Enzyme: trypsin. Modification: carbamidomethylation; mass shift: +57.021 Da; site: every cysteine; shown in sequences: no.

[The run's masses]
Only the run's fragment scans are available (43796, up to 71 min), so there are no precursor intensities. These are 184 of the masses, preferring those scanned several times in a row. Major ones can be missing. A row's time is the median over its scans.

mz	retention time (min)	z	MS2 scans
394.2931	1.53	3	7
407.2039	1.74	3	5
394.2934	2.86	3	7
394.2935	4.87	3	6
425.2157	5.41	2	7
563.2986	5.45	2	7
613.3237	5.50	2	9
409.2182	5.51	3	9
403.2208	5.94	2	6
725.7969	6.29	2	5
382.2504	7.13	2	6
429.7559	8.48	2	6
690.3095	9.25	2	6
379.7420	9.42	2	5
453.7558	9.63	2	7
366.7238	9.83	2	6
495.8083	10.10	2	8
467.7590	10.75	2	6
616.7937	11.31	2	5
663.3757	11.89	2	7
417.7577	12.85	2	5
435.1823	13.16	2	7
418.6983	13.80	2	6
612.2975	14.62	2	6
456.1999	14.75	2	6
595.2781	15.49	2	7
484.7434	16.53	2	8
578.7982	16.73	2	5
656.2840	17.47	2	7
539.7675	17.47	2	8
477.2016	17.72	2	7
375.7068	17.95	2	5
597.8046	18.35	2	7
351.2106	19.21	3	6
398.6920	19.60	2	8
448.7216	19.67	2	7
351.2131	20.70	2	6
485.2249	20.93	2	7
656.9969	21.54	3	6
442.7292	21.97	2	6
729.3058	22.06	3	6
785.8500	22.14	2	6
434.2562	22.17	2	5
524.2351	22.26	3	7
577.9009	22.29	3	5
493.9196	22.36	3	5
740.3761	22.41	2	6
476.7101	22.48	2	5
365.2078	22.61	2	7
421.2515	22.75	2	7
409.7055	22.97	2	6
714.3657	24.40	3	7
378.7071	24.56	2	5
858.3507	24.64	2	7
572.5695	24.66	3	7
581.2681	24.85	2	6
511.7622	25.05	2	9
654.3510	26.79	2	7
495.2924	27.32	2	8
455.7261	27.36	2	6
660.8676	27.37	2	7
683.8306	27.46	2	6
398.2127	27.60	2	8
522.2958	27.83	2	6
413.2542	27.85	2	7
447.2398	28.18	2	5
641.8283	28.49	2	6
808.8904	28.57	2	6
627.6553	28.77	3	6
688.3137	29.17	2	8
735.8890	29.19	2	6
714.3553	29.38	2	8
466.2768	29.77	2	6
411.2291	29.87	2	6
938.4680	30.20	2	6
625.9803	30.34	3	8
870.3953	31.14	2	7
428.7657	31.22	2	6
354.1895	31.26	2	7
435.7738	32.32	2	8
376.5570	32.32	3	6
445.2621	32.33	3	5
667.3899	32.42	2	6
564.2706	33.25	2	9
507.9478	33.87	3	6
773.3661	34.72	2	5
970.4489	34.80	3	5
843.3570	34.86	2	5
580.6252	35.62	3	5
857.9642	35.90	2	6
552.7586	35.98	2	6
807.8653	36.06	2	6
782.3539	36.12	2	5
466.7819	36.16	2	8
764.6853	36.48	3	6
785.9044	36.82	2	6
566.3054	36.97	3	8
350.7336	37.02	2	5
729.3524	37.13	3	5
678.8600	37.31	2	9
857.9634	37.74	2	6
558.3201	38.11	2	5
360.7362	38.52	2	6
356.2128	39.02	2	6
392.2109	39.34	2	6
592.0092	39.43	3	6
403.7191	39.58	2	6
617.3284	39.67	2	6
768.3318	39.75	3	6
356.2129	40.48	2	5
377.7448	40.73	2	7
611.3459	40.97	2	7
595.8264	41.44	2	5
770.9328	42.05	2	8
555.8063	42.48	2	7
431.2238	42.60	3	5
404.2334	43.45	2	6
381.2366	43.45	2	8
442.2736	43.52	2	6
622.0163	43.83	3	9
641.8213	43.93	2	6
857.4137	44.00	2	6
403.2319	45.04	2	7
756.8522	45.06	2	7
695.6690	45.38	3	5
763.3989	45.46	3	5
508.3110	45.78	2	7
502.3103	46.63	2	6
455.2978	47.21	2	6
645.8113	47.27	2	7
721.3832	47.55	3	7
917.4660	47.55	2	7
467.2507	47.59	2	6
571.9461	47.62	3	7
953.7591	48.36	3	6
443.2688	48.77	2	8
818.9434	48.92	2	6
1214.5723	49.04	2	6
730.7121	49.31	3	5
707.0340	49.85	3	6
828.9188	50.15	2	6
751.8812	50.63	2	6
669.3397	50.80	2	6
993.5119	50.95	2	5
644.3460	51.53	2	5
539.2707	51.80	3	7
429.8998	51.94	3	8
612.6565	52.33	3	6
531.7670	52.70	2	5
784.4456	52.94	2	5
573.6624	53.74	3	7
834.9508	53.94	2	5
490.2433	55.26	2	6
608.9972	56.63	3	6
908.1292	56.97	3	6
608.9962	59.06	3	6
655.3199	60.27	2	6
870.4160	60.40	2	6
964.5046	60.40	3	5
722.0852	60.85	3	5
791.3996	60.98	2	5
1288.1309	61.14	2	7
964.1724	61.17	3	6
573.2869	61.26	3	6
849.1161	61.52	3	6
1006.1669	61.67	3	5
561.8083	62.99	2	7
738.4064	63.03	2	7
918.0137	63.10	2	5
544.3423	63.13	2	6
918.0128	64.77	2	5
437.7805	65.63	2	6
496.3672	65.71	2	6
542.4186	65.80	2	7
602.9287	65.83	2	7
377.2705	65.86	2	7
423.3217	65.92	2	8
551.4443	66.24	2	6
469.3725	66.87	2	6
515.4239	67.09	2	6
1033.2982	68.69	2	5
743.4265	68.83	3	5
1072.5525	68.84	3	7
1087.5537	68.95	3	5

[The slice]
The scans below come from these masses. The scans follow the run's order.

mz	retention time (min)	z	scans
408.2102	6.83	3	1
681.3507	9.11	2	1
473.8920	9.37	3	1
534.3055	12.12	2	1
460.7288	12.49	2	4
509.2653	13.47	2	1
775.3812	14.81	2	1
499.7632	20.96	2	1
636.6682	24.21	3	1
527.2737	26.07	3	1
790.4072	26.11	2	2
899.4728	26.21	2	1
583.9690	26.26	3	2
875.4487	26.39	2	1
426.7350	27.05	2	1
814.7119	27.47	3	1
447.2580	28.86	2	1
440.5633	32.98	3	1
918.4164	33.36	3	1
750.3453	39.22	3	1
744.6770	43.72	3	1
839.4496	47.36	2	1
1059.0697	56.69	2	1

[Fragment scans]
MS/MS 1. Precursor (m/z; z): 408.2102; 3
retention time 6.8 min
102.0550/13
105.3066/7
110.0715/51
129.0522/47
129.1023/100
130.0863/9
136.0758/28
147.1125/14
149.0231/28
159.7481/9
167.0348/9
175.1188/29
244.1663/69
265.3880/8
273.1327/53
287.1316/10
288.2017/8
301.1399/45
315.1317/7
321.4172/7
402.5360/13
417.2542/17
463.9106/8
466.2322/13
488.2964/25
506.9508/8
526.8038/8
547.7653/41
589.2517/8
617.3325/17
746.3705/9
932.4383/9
Proposed sequence: KYGQEEANKR
Probability: 99%
Lower-ranked matches: nothing close
Matched peaks: 102.0550 [immonium E], 136.0758 [immonium Y], 175.1188 [y1], 315.1317 [int GQE], 402.5360 [precursor-NH3+++], 417.2542 [y3], 466.2322 [y8++], 488.2964 [y4], 547.7653 [y9++], 589.2517 [b5-NH3], 617.3325 [y5], 746.3705 [y6]

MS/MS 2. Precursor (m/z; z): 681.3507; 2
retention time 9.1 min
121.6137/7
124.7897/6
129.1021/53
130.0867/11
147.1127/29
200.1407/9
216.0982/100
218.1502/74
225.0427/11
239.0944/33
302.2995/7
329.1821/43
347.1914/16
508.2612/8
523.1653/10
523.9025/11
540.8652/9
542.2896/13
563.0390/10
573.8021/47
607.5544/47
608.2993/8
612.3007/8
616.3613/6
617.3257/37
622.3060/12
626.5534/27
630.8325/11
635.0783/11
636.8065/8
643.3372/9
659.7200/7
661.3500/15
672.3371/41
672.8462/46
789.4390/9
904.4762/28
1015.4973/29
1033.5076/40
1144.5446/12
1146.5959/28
Proposed sequence: TNLEDKKADEAK
Probability: 99%
Lower-ranked matches: nothing close
Matched peaks: 129.1021 [y1-H2O], 130.0867 [y1-NH3], 147.1127 [y1], 200.1407 [y2-H2O], 216.0982 [b2], 218.1502 [y2], 329.1821 [b3], 347.1914 [y3], 508.2612 [b9++], 573.8021 [y10++], 608.2993 [b11++], 622.3060 [y11-NH3++], 630.8325 [y11++], 643.3372 [y6-H2O], 661.3500 [y6], 672.3371 [precursor-H2O++], 672.8462 [precursor-NH3++], 789.4390 [y7], 904.4762 [y8], 1015.4973 [b9], 1033.5076 [y9], 1144.5446 [b10], 1146.5959 [y10]

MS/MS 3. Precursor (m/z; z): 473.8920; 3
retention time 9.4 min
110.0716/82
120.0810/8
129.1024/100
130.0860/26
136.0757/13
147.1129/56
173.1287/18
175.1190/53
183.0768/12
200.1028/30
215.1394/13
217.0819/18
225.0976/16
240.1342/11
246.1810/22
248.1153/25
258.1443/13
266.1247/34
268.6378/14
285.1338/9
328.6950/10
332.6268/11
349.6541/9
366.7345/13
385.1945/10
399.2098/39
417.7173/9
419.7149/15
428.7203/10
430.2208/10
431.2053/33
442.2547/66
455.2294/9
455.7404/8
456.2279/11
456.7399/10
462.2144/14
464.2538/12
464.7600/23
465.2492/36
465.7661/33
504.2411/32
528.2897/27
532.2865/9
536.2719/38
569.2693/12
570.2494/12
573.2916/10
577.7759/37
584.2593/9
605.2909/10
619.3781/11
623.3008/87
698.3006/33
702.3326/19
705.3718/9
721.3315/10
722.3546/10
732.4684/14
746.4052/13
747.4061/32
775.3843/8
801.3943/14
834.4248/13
Proposed sequence: GAHFGNNVSHSHR
Probability: 99%
Lower-ranked matches: nothing close
Matched peaks: 110.0716 [immonium H], 120.0810 [immonium F], 175.1190 [y1], 248.1153 [b3-H2O], 266.1247 [b3], 268.6378 [y4++], 349.6541 [b7++], 399.2098 [y3], 431.2053 [y11+++], 504.2411 [y9++], 536.2719 [y4], 577.7759 [y10++], 584.2593 [b6], 605.2909 [y5-H2O], 623.3008 [y5], 698.3006 [b7]

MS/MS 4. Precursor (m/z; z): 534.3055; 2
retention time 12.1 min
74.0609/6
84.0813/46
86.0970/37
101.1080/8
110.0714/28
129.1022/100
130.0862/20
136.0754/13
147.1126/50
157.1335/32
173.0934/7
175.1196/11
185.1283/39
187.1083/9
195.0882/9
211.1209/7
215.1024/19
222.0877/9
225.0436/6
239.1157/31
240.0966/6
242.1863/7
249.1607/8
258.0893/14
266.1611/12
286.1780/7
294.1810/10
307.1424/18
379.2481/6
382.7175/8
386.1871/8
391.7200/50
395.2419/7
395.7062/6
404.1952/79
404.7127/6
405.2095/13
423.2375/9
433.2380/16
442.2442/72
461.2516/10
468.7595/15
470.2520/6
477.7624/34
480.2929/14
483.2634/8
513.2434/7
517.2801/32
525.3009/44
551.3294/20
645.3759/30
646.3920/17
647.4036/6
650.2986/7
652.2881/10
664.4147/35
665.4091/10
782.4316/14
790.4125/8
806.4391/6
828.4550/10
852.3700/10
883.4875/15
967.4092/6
Proposed sequence: LATHKLPCK
Probability: 99%
Lower-ranked matches: nothing close
Matched peaks: 74.0609 [immonium T], 84.0813 [immonium K-NH3], 86.0970 [immonium L/I], 101.1080 [immonium K], 110.0714 [immonium H], 129.1022 [y1-H2O], 130.0862 [y1-NH3], 147.1126 [y1], 157.1335 [a2], 173.0934 [int AT], 185.1283 [b2], 211.1209 [int TH-CO], 239.1157 [int TH], 242.1863 [int KL], 258.0893 [int PC], 266.1611 [int HK], 286.1780 [b3], 307.1424 [y2], 379.2481 [int HKL], 386.1871 [y3-H2O], 391.7200 [y6++], 395.2419 [a4], 404.1952 [y3], 423.2375 [b4], 433.2380 [y7-H2O++], 442.2442 [y7++], 461.2516 [b8++], 468.7595 [y8-H2O++], 477.7624 [y8++], 480.2929 [int THKL], 517.2801 [y4], 525.3009 [precursor-H2O++], 551.3294 [b5], 645.3759 [y5], 664.4147 [b6], 782.4316 [y6], 883.4875 [y7]

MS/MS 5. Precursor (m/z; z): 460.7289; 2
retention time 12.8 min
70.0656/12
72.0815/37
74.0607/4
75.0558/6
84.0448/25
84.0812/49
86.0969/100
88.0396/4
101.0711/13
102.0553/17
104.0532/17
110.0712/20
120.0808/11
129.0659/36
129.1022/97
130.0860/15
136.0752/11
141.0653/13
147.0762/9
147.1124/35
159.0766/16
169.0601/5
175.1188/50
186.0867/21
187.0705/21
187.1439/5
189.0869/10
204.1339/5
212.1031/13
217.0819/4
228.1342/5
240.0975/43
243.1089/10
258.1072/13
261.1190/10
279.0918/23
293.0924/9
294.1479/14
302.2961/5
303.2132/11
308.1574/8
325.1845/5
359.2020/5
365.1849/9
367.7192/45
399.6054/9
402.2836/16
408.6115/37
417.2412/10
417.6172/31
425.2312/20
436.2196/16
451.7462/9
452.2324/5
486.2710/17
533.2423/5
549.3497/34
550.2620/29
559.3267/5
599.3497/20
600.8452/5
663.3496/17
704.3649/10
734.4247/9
Proposed sequence: EQINAAM(ox)K
Probability: 99%
Lower-ranked matches: nothing close
Matched peaks: 84.0448 [immonium E-H2O], 84.0812 [immonium K-NH3], 86.0969 [immonium L/I], 101.0711 [immonium Q], 102.0553 [a1], 104.0532 [immonium M], 129.1022 [y1-H2O], 130.0860 [y1-NH3], 147.1124 [y1], 240.0975 [b2-H2O], 258.1072 [b2], 294.1479 [y2], 365.1849 [y3], 436.2196 [y4], 533.2423 [y5-NH3], 550.2620 [y5], 599.3497 [y6-CH4SO], 663.3496 [y6]

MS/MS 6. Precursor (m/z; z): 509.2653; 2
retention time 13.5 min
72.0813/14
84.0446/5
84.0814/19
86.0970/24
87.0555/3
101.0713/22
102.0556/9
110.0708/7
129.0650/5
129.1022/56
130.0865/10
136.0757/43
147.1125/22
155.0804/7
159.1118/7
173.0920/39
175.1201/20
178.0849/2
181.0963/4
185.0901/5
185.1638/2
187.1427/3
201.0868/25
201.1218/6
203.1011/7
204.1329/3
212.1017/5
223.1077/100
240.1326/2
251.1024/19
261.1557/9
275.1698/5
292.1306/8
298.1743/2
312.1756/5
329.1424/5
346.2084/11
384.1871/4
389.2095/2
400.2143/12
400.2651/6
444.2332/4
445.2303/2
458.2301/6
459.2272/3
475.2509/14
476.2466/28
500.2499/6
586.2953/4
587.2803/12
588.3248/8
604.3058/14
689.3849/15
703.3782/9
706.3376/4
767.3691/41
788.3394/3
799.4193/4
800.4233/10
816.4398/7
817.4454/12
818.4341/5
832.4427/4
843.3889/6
Proposed sequence: AEQTIEAQK
Probability: 99%
Lower-ranked matches: nothing close
Matched peaks: 84.0446 [immonium E-H2O], 84.0814 [immonium K-NH3], 86.0970 [immonium L/I], 101.0713 [immonium Q], 102.0556 [immonium E], 129.1022 [y1-H2O], 130.0865 [y1-NH3], 147.1125 [y1], 173.0920 [a2], 201.0868 [b2], 275.1698 [y2], 329.1424 [b3], 346.2084 [y3], 400.2143 [y7-H2O++], 458.2301 [y4-NH3], 475.2509 [y4], 500.2499 [precursor-H2O++], 588.3248 [y5], 689.3849 [y6], 799.4193 [y7-H2O], 800.4233 [y7-NH3], 817.4454 [y7]

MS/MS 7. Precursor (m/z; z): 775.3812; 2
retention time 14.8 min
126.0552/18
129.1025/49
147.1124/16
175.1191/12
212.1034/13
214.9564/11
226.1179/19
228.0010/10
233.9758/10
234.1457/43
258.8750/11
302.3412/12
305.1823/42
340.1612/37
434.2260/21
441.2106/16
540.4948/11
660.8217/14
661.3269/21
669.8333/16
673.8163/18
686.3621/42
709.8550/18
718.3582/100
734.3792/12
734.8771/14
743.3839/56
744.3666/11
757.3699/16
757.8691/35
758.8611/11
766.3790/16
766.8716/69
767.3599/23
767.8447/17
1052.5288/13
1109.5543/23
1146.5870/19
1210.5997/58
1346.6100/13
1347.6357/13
Proposed sequence: NPQTGETM(ox)KIEASK
Probability: 99%
Lower-ranked matches: nothing close
Matched peaks: 129.1025 [y1-H2O], 147.1124 [y1], 212.1034 [b2], 226.1179 [int PQ], 234.1457 [y2], 305.1823 [y3], 340.1612 [b3], 434.2260 [y4], 441.2106 [b4], 660.8217 [y12-H2O++], 661.3269 [y12-NH3++], 669.8333 [y12++], 686.3621 [y13-CH4SO++], 709.8550 [y13-NH3++], 718.3582 [y13++], 743.3839 [precursor-CH4SO++], 766.3790 [precursor-H2O++], 766.8716 [precursor-NH3++], 1052.5288 [y9], 1109.5543 [y10], 1210.5997 [y11]

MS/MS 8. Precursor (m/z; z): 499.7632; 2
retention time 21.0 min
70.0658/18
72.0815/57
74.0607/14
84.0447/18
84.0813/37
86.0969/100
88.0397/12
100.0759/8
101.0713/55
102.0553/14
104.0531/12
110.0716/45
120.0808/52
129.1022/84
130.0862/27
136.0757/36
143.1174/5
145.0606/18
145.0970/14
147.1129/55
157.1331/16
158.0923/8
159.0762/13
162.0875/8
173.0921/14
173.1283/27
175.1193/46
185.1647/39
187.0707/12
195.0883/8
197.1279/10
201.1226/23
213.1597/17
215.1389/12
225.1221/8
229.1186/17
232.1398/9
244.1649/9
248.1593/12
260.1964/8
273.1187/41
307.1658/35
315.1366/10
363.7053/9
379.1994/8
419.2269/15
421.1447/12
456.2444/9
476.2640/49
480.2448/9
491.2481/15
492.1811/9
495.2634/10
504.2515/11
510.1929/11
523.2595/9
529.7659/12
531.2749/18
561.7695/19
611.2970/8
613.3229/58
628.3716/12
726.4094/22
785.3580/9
Proposed sequence: SGQLHGLMR
Probability: 99%
Lower-ranked matches: nothing close
Matched peaks: 84.0447 [immonium Q-NH3], 86.0969 [immonium L/I], 101.0713 [immonium Q], 104.0531 [immonium M], 110.0716 [immonium H], 145.0606 [b2], 158.0923 [y1-NH3], 175.1193 [y1], 273.1187 [b3], 307.1658 [y5++], 363.7053 [y6++], 419.2269 [y7-NH3++], 456.2444 [y8++], 476.2640 [y4], 491.2481 [precursor-NH3++], 495.2634 [a5], 523.2595 [b5], 613.3229 [y5], 726.4094 [y6]

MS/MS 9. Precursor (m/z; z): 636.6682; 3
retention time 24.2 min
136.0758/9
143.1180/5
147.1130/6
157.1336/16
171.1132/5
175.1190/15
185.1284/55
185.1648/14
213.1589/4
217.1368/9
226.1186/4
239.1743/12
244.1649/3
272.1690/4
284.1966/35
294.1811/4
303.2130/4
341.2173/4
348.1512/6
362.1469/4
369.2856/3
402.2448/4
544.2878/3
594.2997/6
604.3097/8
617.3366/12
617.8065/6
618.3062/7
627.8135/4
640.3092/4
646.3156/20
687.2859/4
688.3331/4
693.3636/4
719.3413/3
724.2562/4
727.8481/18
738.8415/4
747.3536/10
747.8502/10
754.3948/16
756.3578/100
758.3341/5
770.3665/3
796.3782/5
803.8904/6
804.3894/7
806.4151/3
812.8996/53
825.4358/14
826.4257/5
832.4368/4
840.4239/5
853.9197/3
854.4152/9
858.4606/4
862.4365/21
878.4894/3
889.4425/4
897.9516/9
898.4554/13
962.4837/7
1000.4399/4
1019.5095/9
Proposed sequence: IAVIGYGSQGHAHSQNLR
Probability: 99%
Lower-ranked matches: nothing close
Matched peaks: 136.0758 [immonium Y], 143.1180 [int AV-CO], 157.1336 [a2], 171.1132 [int AV], 175.1190 [y1], 185.1284 [b2], 185.1648 [int VI-CO], 213.1589 [int VI], 284.1966 [b3], 341.2173 [int AVIG], 402.2448 [y3], 617.3366 [y5], 617.8065 [y11++], 618.3062 [y11++ isotope], 646.3156 [y12++], 727.8481 [y13++], 747.3536 [y14-H2O++], 747.8502 [y14-NH3++], 754.3948 [y6], 756.3578 [y14++], 803.8904 [y15-H2O++], 804.3894 [y15-NH3++], 812.8996 [y15++], 825.4358 [y7], 853.9197 [y16-NH3++], 862.4365 [y16++], 889.4425 [y17-NH3++], 897.9516 [y17++], 898.4554 [y17++ isotope], 962.4837 [y8], 1019.5095 [y9]

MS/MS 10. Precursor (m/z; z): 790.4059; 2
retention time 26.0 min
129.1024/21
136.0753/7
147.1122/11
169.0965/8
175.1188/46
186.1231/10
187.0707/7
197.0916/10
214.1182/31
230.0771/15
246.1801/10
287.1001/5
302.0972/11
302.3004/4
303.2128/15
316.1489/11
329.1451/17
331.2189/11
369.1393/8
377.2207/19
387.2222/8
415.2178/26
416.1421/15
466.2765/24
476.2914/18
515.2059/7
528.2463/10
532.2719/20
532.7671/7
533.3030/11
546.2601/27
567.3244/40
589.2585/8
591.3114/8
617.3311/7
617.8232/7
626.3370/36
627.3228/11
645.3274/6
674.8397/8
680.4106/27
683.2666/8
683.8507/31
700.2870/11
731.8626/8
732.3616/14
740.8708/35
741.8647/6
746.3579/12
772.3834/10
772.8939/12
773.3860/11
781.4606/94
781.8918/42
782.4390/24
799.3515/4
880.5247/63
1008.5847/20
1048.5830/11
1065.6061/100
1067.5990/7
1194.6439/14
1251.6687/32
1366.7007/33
Proposed sequence: VNDGEGQVTLTYKR
Probability: 99%
Lower-ranked matches: nothing close
Matched peaks: 136.0753 [immonium Y], 175.1188 [y1], 186.1231 [a2], 187.0707 [int GE], 197.0916 [b2-NH3], 214.1182 [b2], 230.0771 [int ND], 287.1001 [int NDG], 302.0972 [int DGE], 303.2128 [y2], 329.1451 [b3], 369.1393 [b4-NH3], 416.1421 [int NDGE], 466.2765 [y3], 515.2059 [b5], 533.3030 [y9++], 567.3244 [y4], 617.3311 [y11-H2O++], 617.8232 [y11-NH3++], 626.3370 [y11++], 674.8397 [y12-H2O++], 680.4106 [y5], 683.2666 [b7-NH3], 683.8507 [y12++], 700.2870 [b7], 731.8626 [y13-H2O++], 732.3616 [y13-NH3++], 740.8708 [y13++], 781.4606 [y6], 781.8918 [precursor-NH3++], 799.3515 [b8], 880.5247 [y7], 1008.5847 [y8], 1048.5830 [y9-NH3], 1065.6061 [y9], 1194.6439 [y10], 1251.6687 [y11], 1366.7007 [y12]

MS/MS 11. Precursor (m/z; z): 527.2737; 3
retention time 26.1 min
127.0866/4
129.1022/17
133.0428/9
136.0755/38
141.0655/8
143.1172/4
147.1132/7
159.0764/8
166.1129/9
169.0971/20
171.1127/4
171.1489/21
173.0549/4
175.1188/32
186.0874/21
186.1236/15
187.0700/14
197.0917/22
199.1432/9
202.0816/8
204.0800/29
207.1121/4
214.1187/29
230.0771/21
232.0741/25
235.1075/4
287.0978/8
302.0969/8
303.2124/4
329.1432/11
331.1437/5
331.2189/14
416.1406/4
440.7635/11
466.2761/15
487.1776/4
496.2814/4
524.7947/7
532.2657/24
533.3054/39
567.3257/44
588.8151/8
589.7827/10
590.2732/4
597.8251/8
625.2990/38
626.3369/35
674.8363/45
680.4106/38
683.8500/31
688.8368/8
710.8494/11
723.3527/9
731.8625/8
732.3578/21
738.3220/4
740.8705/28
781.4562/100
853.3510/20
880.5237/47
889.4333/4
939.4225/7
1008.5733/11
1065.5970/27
Same neutral mass as scan 10, in a different charge state and at about the same time. Shared peaks include scan 10's y6, y7, y8, y9, y9++, y11++, y12++ and y13++.
Proposed sequence: VNDGEGQVTLTYKR
Probability: 99%
Lower-ranked matches: nothing close
Matched peaks: 136.0755 [immonium Y], 159.0764 [int GE-CO], 173.0549 [int DG], 175.1188 [y1], 186.0874 [int GQ], 186.1236 [a2], 187.0700 [int GE], 197.0917 [b2-NH3], 202.0816 [int ND-CO], 214.1187 [b2], 230.0771 [int ND], 287.0978 [int NDG], 302.0969 [int DGE], 303.2124 [y2], 329.1432 [b3], 416.1406 [int NDGE], 440.7635 [y7++], 466.2761 [y3], 496.2814 [y8-NH3++], 524.7947 [y9-NH3++], 533.3054 [y9++], 567.3257 [y4], 588.8151 [y10-H2O++], 597.8251 [y10++], 626.3369 [y11++], 674.8363 [y12-H2O++], 680.4106 [y5], 683.8500 [y12++], 731.8625 [y13-H2O++], 732.3578 [y13-NH3++], 740.8705 [y13++], 781.4562 [y6], 880.5237 [y7], 1008.5733 [y8], 1065.5970 [y9]

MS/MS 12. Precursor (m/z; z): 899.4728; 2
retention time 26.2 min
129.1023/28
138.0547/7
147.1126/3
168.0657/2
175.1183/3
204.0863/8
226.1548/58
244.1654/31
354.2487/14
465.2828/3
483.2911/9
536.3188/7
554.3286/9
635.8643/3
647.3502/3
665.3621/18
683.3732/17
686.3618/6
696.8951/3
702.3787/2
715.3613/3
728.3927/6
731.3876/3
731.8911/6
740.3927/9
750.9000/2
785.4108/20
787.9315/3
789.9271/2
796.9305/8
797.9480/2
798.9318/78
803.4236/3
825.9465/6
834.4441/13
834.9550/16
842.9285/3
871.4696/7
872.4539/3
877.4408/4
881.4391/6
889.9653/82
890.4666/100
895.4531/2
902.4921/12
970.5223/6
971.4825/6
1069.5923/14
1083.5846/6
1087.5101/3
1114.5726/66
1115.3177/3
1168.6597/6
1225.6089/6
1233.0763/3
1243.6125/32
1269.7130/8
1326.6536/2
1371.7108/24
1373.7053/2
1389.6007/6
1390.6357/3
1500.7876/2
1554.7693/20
Proposed sequence: LDNGETVVVRPSGTEPK
Probability: 99%
Lower-ranked matches: nothing close
Matched peaks: 129.1023 [y1-H2O], 147.1126 [y1], 226.1548 [y2-H2O], 244.1654 [y2], 715.3613 [y7], 728.3927 [y14++], 785.4108 [y15++], 842.9285 [y16++], 871.4696 [y8], 890.4666 [precursor-H2O++], 970.5223 [y9], 1069.5923 [y10], 1083.5846 [b10], 1168.6597 [y11], 1269.7130 [y12], 1554.7693 [b15]

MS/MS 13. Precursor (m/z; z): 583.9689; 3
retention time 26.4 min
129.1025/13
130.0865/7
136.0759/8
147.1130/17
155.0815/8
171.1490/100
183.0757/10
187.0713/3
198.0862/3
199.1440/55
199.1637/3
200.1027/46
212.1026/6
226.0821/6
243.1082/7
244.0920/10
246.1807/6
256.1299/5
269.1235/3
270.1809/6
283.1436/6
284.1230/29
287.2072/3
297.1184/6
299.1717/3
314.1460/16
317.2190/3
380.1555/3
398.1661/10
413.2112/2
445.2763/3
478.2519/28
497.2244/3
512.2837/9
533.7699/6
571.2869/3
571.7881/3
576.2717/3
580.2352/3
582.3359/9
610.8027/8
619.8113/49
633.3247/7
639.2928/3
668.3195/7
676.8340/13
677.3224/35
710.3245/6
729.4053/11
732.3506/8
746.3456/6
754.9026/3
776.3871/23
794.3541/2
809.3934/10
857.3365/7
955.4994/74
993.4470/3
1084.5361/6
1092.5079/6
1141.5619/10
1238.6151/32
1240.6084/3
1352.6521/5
Proposed sequence: VVAQNPGEPEFHQAVK
Probability: 99%
Lower-ranked matches: nothing close
Matched peaks: 129.1025 [y1-H2O], 130.0865 [y1-NH3], 147.1130 [y1], 155.0815 [int PG], 171.1490 [a2], 187.0713 [int GE], 199.1440 [b2], 200.1027 [int AQ], 212.1026 [int NP], 243.1082 [int QN], 246.1807 [y2], 269.1235 [int NPG], 270.1809 [b3], 284.1230 [int PGE], 299.1717 [int VAQ], 314.1460 [int AQN], 317.2190 [y3], 398.1661 [int NPGE], 413.2112 [int VAQN], 445.2763 [y4], 478.2519 [y8++], 512.2837 [b5], 533.7699 [y9-H2O++], 571.2869 [y10++], 571.7881 [y10++ isotope], 582.3359 [y5], 610.8027 [y11-H2O++], 619.8113 [y11++], 639.2928 [int PEFHQ], 668.3195 [y12-NH3++], 676.8340 [y12++], 710.3245 [int PEFHQA], 729.4053 [y6], 732.3506 [y13-NH3++], 776.3871 [y14++], 955.4994 [y8], 1084.5361 [y9], 1141.5619 [y10], 1238.6151 [y11], 1352.6521 [y12]

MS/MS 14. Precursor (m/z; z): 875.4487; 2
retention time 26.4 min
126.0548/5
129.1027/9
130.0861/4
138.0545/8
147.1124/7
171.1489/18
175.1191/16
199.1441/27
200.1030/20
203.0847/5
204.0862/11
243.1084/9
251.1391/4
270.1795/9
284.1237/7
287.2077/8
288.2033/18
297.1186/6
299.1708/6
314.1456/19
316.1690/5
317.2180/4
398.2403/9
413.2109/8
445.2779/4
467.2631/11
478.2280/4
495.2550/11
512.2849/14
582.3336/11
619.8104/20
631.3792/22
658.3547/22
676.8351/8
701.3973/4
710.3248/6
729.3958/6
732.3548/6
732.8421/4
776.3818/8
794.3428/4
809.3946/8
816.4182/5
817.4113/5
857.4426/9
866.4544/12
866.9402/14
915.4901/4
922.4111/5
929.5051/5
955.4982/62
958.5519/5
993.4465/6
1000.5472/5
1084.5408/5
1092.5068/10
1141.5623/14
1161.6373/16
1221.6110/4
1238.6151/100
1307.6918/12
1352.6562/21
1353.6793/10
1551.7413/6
The same neutral mass as scan 13, in a different charge state and at about the same time. The peaks in common include scan 13's y8, y9, y10, y11, y11++, y12, y12++ and y14++.
Proposed sequence: VVAQNPGEPEFHQAVK
Probability: 99%
Lower-ranked matches: nothing close
Matched peaks: 129.1027 [y1-H2O], 130.0861 [y1-NH3], 147.1124 [y1], 171.1489 [a2], 199.1441 [b2], 200.1030 [int AQ], 243.1084 [int QN], 270.1795 [b3], 284.1237 [int PGE], 299.1708 [int VAQ], 314.1456 [int AQN], 317.2180 [y3], 398.2403 [b4], 413.2109 [int VAQN], 445.2779 [y4], 495.2550 [b5-NH3], 512.2849 [b5], 582.3336 [y5], 619.8104 [y11++], 676.8351 [y12++], 710.3248 [int PEFHQA], 729.3958 [y6], 732.3548 [y13-NH3++], 776.3818 [y14++], 817.4113 [y15-NH3++], 866.4544 [precursor-H2O++], 866.9402 [precursor-NH3++], 955.4982 [y8], 1084.5408 [y9], 1141.5623 [y10], 1238.6151 [y11], 1352.6562 [y12], 1551.7413 [y14]

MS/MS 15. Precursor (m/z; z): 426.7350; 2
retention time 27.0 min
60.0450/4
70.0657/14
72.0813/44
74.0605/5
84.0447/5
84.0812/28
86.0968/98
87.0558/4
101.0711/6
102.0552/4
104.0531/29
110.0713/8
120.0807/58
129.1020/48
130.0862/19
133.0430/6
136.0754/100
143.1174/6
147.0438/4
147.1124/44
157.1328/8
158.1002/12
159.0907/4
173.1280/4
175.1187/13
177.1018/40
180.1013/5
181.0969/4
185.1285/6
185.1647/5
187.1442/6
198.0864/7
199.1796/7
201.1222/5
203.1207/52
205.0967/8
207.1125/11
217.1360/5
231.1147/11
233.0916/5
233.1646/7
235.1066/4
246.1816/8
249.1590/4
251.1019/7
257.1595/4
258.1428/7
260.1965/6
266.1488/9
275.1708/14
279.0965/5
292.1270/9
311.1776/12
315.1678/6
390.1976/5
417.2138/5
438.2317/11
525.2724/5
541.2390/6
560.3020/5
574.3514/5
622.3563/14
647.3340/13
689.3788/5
Proposed sequence: MVAIYQK
Probability: 60%
Lower-ranked matches: something else, 40%
Matched peaks: 72.0813 [immonium V], 84.0447 [immonium Q-NH3], 84.0812 [immonium K-NH3], 86.0968 [immonium L/I], 101.0711 [immonium Q], 104.0531 [immonium M], 129.1020 [y1-H2O], 130.0862 [y1-NH3], 136.0754 [immonium Y], 147.1124 [y1], 157.1328 [int AI-CO], 185.1285 [int AI], 203.1207 [a2], 231.1147 [b2], 257.1595 [y2-H2O], 258.1428 [y2-NH3], 275.1708 [y2], 292.1270 [int YQ], 438.2317 [y3], 622.3563 [y5]

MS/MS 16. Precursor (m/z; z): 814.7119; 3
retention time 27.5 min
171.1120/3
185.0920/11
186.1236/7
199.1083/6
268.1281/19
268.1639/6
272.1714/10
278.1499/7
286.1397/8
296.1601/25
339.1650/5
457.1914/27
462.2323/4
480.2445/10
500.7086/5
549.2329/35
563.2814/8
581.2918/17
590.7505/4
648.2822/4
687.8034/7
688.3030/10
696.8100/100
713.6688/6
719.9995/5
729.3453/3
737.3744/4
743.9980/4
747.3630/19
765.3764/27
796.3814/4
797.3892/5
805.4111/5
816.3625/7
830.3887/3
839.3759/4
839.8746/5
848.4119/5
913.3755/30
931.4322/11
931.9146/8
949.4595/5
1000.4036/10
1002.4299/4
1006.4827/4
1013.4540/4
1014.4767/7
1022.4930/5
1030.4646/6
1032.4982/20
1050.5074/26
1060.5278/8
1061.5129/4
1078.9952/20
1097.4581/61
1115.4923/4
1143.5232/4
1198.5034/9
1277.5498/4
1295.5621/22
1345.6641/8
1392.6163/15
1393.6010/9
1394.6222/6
Proposed sequence: PSTPPTPSPSTPPTPSPSCCHPR
Probability: 99%
Lower-ranked matches: nothing close
Matched peaks: 171.1120 [int TP-CO], 185.0920 [b2], 199.1083 [int TP], 268.1281 [b3-H2O], 272.1714 [y2], 278.1499 [int TPP-H2O], 286.1397 [b3], 296.1601 [int TPP], 457.1914 [y7++], 462.2323 [b5-H2O], 480.2445 [b5], 500.7086 [y8++], 549.2329 [y9++], 563.2814 [b6-H2O], 581.2918 [b6], 590.7505 [y10-H2O++], 648.2822 [y11++], 687.8034 [y12-H2O++], 688.3030 [y12-NH3++], 696.8100 [y12++], 747.3630 [b8-H2O], 765.3764 [b8], 839.3759 [y15++], 839.8746 [y15++ isotope], 913.3755 [y7], 949.4595 [b10], 1000.4036 [y8], 1030.4646 [y19++], 1032.4982 [b11-H2O], 1050.5074 [b11], 1078.9952 [y20++], 1097.4581 [y9], 1198.5034 [y10], 1277.5498 [y11-H2O], 1295.5621 [y11], 1345.6641 [b14], 1392.6163 [y12]

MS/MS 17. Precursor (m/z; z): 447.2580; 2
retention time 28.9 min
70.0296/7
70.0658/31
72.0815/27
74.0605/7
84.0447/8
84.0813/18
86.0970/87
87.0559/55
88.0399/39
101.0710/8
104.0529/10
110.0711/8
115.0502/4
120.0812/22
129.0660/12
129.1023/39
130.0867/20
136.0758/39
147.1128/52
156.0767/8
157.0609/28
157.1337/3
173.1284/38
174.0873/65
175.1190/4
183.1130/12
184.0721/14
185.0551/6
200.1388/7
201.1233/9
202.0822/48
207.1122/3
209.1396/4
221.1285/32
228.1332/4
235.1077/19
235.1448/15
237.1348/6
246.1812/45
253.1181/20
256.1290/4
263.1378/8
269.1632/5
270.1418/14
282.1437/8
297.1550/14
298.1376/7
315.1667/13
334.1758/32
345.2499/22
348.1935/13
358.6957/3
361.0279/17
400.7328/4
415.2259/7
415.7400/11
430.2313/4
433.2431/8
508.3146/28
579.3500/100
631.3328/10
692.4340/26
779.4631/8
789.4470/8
Proposed sequence: NSIAYVVK
Probability: 99%
Lower-ranked matches: nothing close
Matched peaks: 72.0815 [immonium V], 84.0813 [immonium K-NH3], 86.0970 [immonium L/I], 87.0559 [a1], 129.1023 [y1-H2O], 130.0867 [y1-NH3], 136.0758 [immonium Y], 147.1128 [y1], 173.1284 [int SI-CO], 174.0873 [a2], 183.1130 [int SI-H2O], 184.0721 [b2-H2O], 185.0551 [b2-NH3], 201.1233 [int SI], 202.0822 [b2], 207.1122 [int AY-CO], 235.1077 [int AY], 235.1448 [int YV-CO], 246.1812 [y2], 263.1378 [int YV], 297.1550 [b3-H2O], 298.1376 [b3-NH3], 315.1667 [b3], 334.1758 [int AYV], 345.2499 [y3], 348.1935 [int IAY], 433.2431 [int AYVV], 508.3146 [y4], 579.3500 [y5], 692.4340 [y6], 779.4631 [y7]

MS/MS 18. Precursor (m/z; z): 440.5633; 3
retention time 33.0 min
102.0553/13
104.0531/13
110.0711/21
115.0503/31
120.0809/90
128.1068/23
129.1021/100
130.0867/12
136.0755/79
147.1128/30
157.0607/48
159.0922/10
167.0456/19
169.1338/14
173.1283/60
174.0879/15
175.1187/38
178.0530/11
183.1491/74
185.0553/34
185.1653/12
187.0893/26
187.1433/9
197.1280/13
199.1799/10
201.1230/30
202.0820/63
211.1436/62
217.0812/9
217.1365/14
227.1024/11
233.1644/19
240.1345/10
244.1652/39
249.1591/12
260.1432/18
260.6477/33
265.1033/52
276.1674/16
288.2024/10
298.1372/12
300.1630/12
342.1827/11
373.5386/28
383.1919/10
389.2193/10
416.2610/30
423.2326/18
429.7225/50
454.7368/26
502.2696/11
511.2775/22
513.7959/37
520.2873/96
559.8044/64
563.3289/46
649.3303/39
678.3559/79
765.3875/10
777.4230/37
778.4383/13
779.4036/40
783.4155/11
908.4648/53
Proposed sequence: SNPLMKEPFTR
Probability: 99%
Lower-ranked matches: nothing close
Matched peaks: 102.0553 [immonium E], 104.0531 [immonium M], 120.0809 [immonium F], 174.0879 [a2], 175.1187 [y1], 185.0553 [b2-NH3], 202.0820 [b2], 260.6477 [y4++], 276.1674 [y2], 342.1827 [int PLM], 373.5386 [y9+++], 389.2193 [y6++], 423.2326 [y3], 454.7368 [y7++], 502.2696 [int LMKE], 511.2775 [y8++], 520.2873 [y4], 559.8044 [y9++], 649.3303 [y5], 777.4230 [y6], 908.4648 [y7]

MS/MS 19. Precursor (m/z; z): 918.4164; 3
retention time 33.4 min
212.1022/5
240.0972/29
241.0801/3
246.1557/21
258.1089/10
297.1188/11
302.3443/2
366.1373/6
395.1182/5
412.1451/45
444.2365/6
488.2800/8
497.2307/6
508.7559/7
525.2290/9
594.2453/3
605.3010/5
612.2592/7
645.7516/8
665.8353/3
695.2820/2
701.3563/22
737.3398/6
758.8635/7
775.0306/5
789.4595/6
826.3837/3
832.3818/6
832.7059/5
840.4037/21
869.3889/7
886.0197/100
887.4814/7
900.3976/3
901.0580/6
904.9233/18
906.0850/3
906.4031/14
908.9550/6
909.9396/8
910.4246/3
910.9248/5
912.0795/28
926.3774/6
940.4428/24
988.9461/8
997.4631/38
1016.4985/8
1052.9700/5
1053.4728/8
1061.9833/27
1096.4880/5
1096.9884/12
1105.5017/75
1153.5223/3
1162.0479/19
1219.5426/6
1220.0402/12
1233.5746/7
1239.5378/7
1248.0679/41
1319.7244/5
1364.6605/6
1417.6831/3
Proposed sequence: EQGDLSENAEYDAAKDEQRDIEAR as its M+1 isotope
Probability: 99%
Lower-ranked matches: nothing close
Matched peaks: 240.0972 [b2-H2O], 241.0801 [b2-NH3], 246.1557 [y2], 258.1089 [b2], 297.1188 [b3-H2O], 412.1451 [b4-H2O], 444.2365 [y7++], 488.2800 [y4], 508.7559 [y8++], 525.2290 [b5-H2O], 612.2592 [b6-H2O], 665.8353 [y11++], 701.3563 [y12++], 758.8635 [y13++], 832.3818 [y22+++], 840.4037 [y14++], 887.4814 [y7], 904.9233 [y15++], 912.0795 [precursor-H2O+++], 926.3774 [b9-H2O], 940.4428 [y16++], 988.9461 [y17-NH3++], 997.4631 [y17++], 1016.4985 [y8], 1052.9700 [y18-H2O++], 1053.4728 [y18-NH3++], 1061.9833 [y18++], 1096.4880 [y19-H2O++], 1096.9884 [y19-NH3++], 1105.5017 [y19++], 1153.5223 [y20-NH3++], 1162.0479 [y20++], 1219.5426 [y21++], 1220.0402 [y21++ isotope], 1239.5378 [y22-NH3++], 1248.0679 [y22++]

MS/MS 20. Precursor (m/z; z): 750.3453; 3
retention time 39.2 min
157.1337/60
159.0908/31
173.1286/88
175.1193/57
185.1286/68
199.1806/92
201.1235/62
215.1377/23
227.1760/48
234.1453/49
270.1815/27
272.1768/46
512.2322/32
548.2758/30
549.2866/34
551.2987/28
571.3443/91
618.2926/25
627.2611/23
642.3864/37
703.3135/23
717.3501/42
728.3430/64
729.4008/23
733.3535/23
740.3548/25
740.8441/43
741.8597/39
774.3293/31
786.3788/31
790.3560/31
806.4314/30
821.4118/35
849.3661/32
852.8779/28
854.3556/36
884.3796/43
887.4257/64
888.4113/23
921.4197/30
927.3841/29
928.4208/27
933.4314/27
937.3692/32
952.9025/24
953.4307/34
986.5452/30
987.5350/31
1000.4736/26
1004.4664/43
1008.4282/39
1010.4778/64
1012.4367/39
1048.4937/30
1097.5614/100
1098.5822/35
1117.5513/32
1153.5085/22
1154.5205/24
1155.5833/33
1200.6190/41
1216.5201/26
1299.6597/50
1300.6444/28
Proposed sequence: ALASHALCIFGDHSDVM(ox)ACR as its M+2 isotope
Probability: 70%
Lower-ranked matches: something else, 30%
Matched peaks: 157.1337 [a2], 175.1193 [y1], 185.1286 [b2], 551.2987 [b6], 703.3135 [y12-H2O++], 728.3430 [precursor-CH4SO+++], 740.8441 [b14++], 790.3560 [y7-CH4SO], 854.3556 [y7], 884.3796 [y15++], 921.4197 [b17++], 952.9025 [y16++]

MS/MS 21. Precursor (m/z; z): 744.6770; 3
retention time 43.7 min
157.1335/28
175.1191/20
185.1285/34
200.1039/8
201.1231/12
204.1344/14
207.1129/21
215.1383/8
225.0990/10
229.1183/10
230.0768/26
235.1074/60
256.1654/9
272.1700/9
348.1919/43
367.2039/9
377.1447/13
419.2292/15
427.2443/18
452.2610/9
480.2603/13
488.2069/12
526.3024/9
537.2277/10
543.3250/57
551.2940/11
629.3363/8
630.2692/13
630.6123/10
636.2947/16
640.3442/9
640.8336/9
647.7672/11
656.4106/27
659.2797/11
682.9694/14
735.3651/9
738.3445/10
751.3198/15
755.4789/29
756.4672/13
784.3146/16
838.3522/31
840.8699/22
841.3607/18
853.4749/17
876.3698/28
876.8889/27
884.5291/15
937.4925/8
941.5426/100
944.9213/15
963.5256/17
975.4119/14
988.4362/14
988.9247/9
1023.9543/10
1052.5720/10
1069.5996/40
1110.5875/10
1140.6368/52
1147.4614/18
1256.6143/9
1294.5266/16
Proposed sequence: ALASHALCIFGDHSDVMACR as its M+1 isotope
Probability: 99%
Lower-ranked matches: nothing close
Matched peaks: 157.1335 [a2], 175.1191 [y1], 185.1285 [b2], 256.1654 [b3], 452.2610 [a5], 480.2603 [b5], 488.2069 [y8++], 537.2277 [y4], 551.2940 [b6], 636.2947 [y5], 647.7672 [y11++], 682.9694 [y18+++], 738.3445 [precursor-H2O+++], 751.3198 [y6], 784.3146 [y13++], 838.3522 [y7], 840.8699 [y14++], 937.4925 [b9], 944.9213 [y16++], 975.4119 [y8], 988.4362 [y17++], 1023.9543 [y18++], 1147.4614 [y10], 1256.6143 [b12], 1294.5266 [y11]

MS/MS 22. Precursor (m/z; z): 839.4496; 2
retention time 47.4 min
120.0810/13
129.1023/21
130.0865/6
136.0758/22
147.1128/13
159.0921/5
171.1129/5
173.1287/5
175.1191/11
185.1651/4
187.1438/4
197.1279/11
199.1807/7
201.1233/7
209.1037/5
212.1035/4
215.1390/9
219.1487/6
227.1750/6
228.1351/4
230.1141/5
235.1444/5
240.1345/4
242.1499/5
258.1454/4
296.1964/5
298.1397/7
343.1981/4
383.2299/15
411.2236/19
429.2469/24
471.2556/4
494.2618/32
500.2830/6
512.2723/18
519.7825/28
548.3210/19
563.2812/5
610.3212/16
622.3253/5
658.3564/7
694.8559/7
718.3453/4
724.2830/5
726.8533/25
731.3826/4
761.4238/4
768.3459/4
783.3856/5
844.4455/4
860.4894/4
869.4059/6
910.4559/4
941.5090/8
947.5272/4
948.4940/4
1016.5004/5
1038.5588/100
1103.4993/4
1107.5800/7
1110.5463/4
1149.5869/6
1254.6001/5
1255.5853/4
Proposed sequence: none found

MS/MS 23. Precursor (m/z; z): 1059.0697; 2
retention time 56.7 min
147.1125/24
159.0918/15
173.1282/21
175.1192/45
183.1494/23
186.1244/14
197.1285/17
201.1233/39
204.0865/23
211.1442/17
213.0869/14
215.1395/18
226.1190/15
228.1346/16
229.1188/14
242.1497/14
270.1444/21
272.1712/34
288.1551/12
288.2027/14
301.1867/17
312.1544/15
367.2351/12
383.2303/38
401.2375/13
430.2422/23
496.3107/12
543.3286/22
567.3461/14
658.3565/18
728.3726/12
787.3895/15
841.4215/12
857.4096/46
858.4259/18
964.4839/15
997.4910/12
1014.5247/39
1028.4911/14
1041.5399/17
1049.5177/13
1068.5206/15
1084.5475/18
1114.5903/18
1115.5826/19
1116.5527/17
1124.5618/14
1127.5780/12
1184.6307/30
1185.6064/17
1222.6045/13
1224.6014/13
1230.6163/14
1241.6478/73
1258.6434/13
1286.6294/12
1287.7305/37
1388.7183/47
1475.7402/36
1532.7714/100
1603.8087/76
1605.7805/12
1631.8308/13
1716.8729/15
Proposed sequence: TVSLLAGSFGGINLEDISAPR
Probability: 99%
Lower-ranked matches: nothing close
Matched peaks: 173.1282 [a2], 175.1192 [y1], 201.1233 [b2], 228.1346 [int IN], 229.1188 [int DI], 242.1497 [int LAG], 270.1444 [b3-H2O], 272.1712 [y2], 288.1551 [b3], 383.2303 [b4-H2O], 401.2375 [b4], 430.2422 [y4], 496.3107 [b5-H2O], 543.3286 [y5], 567.3461 [b6-H2O], 658.3565 [y6], 787.3895 [y7], 997.4910 [y9-NH3], 1014.5247 [y9], 1184.6307 [y11], 1241.6478 [y12], 1388.7183 [y13], 1475.7402 [y14], 1532.7714 [y15], 1603.8087 [y16], 1716.8729 [y17]

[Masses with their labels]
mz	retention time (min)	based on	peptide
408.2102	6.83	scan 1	KYGQEEANKR
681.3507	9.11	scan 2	TNLEDKKADEAK
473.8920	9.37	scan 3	GAHFGNNVSHSHR
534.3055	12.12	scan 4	LATHKLPCK
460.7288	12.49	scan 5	EQINAAM(ox)K
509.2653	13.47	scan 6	AEQTIEAQK
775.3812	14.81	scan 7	NPQTGETM(ox)KIEASK
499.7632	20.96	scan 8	SGQLHGLMR
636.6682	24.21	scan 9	IAVIGYGSQGHAHSQNLR
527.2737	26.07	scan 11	VNDGEGQVTLTYKR
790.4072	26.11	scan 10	VNDGEGQVTLTYKR
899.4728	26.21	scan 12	LDNGETVVVRPSGTEPK
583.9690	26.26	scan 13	VVAQNPGEPEFHQAVK
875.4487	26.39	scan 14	VVAQNPGEPEFHQAVK
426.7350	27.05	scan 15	MVAIYQK (uncertain)
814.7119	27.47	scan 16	PSTPPTPSPSTPPTPSPSCCHPR
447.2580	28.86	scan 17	NSIAYVVK
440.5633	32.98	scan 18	SNPLMKEPFTR
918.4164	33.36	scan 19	EQGDLSENAEYDAAKDEQRDIEAR as its M+1 isotope
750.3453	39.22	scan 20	ALASHALCIFGDHSDVM(ox)ACR as its M+2 isotope (uncertain)
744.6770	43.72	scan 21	ALASHALCIFGDHSDVMACR as its M+1 isotope
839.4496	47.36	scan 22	no label
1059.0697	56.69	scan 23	TVSLLAGSFGGINLEDISAPR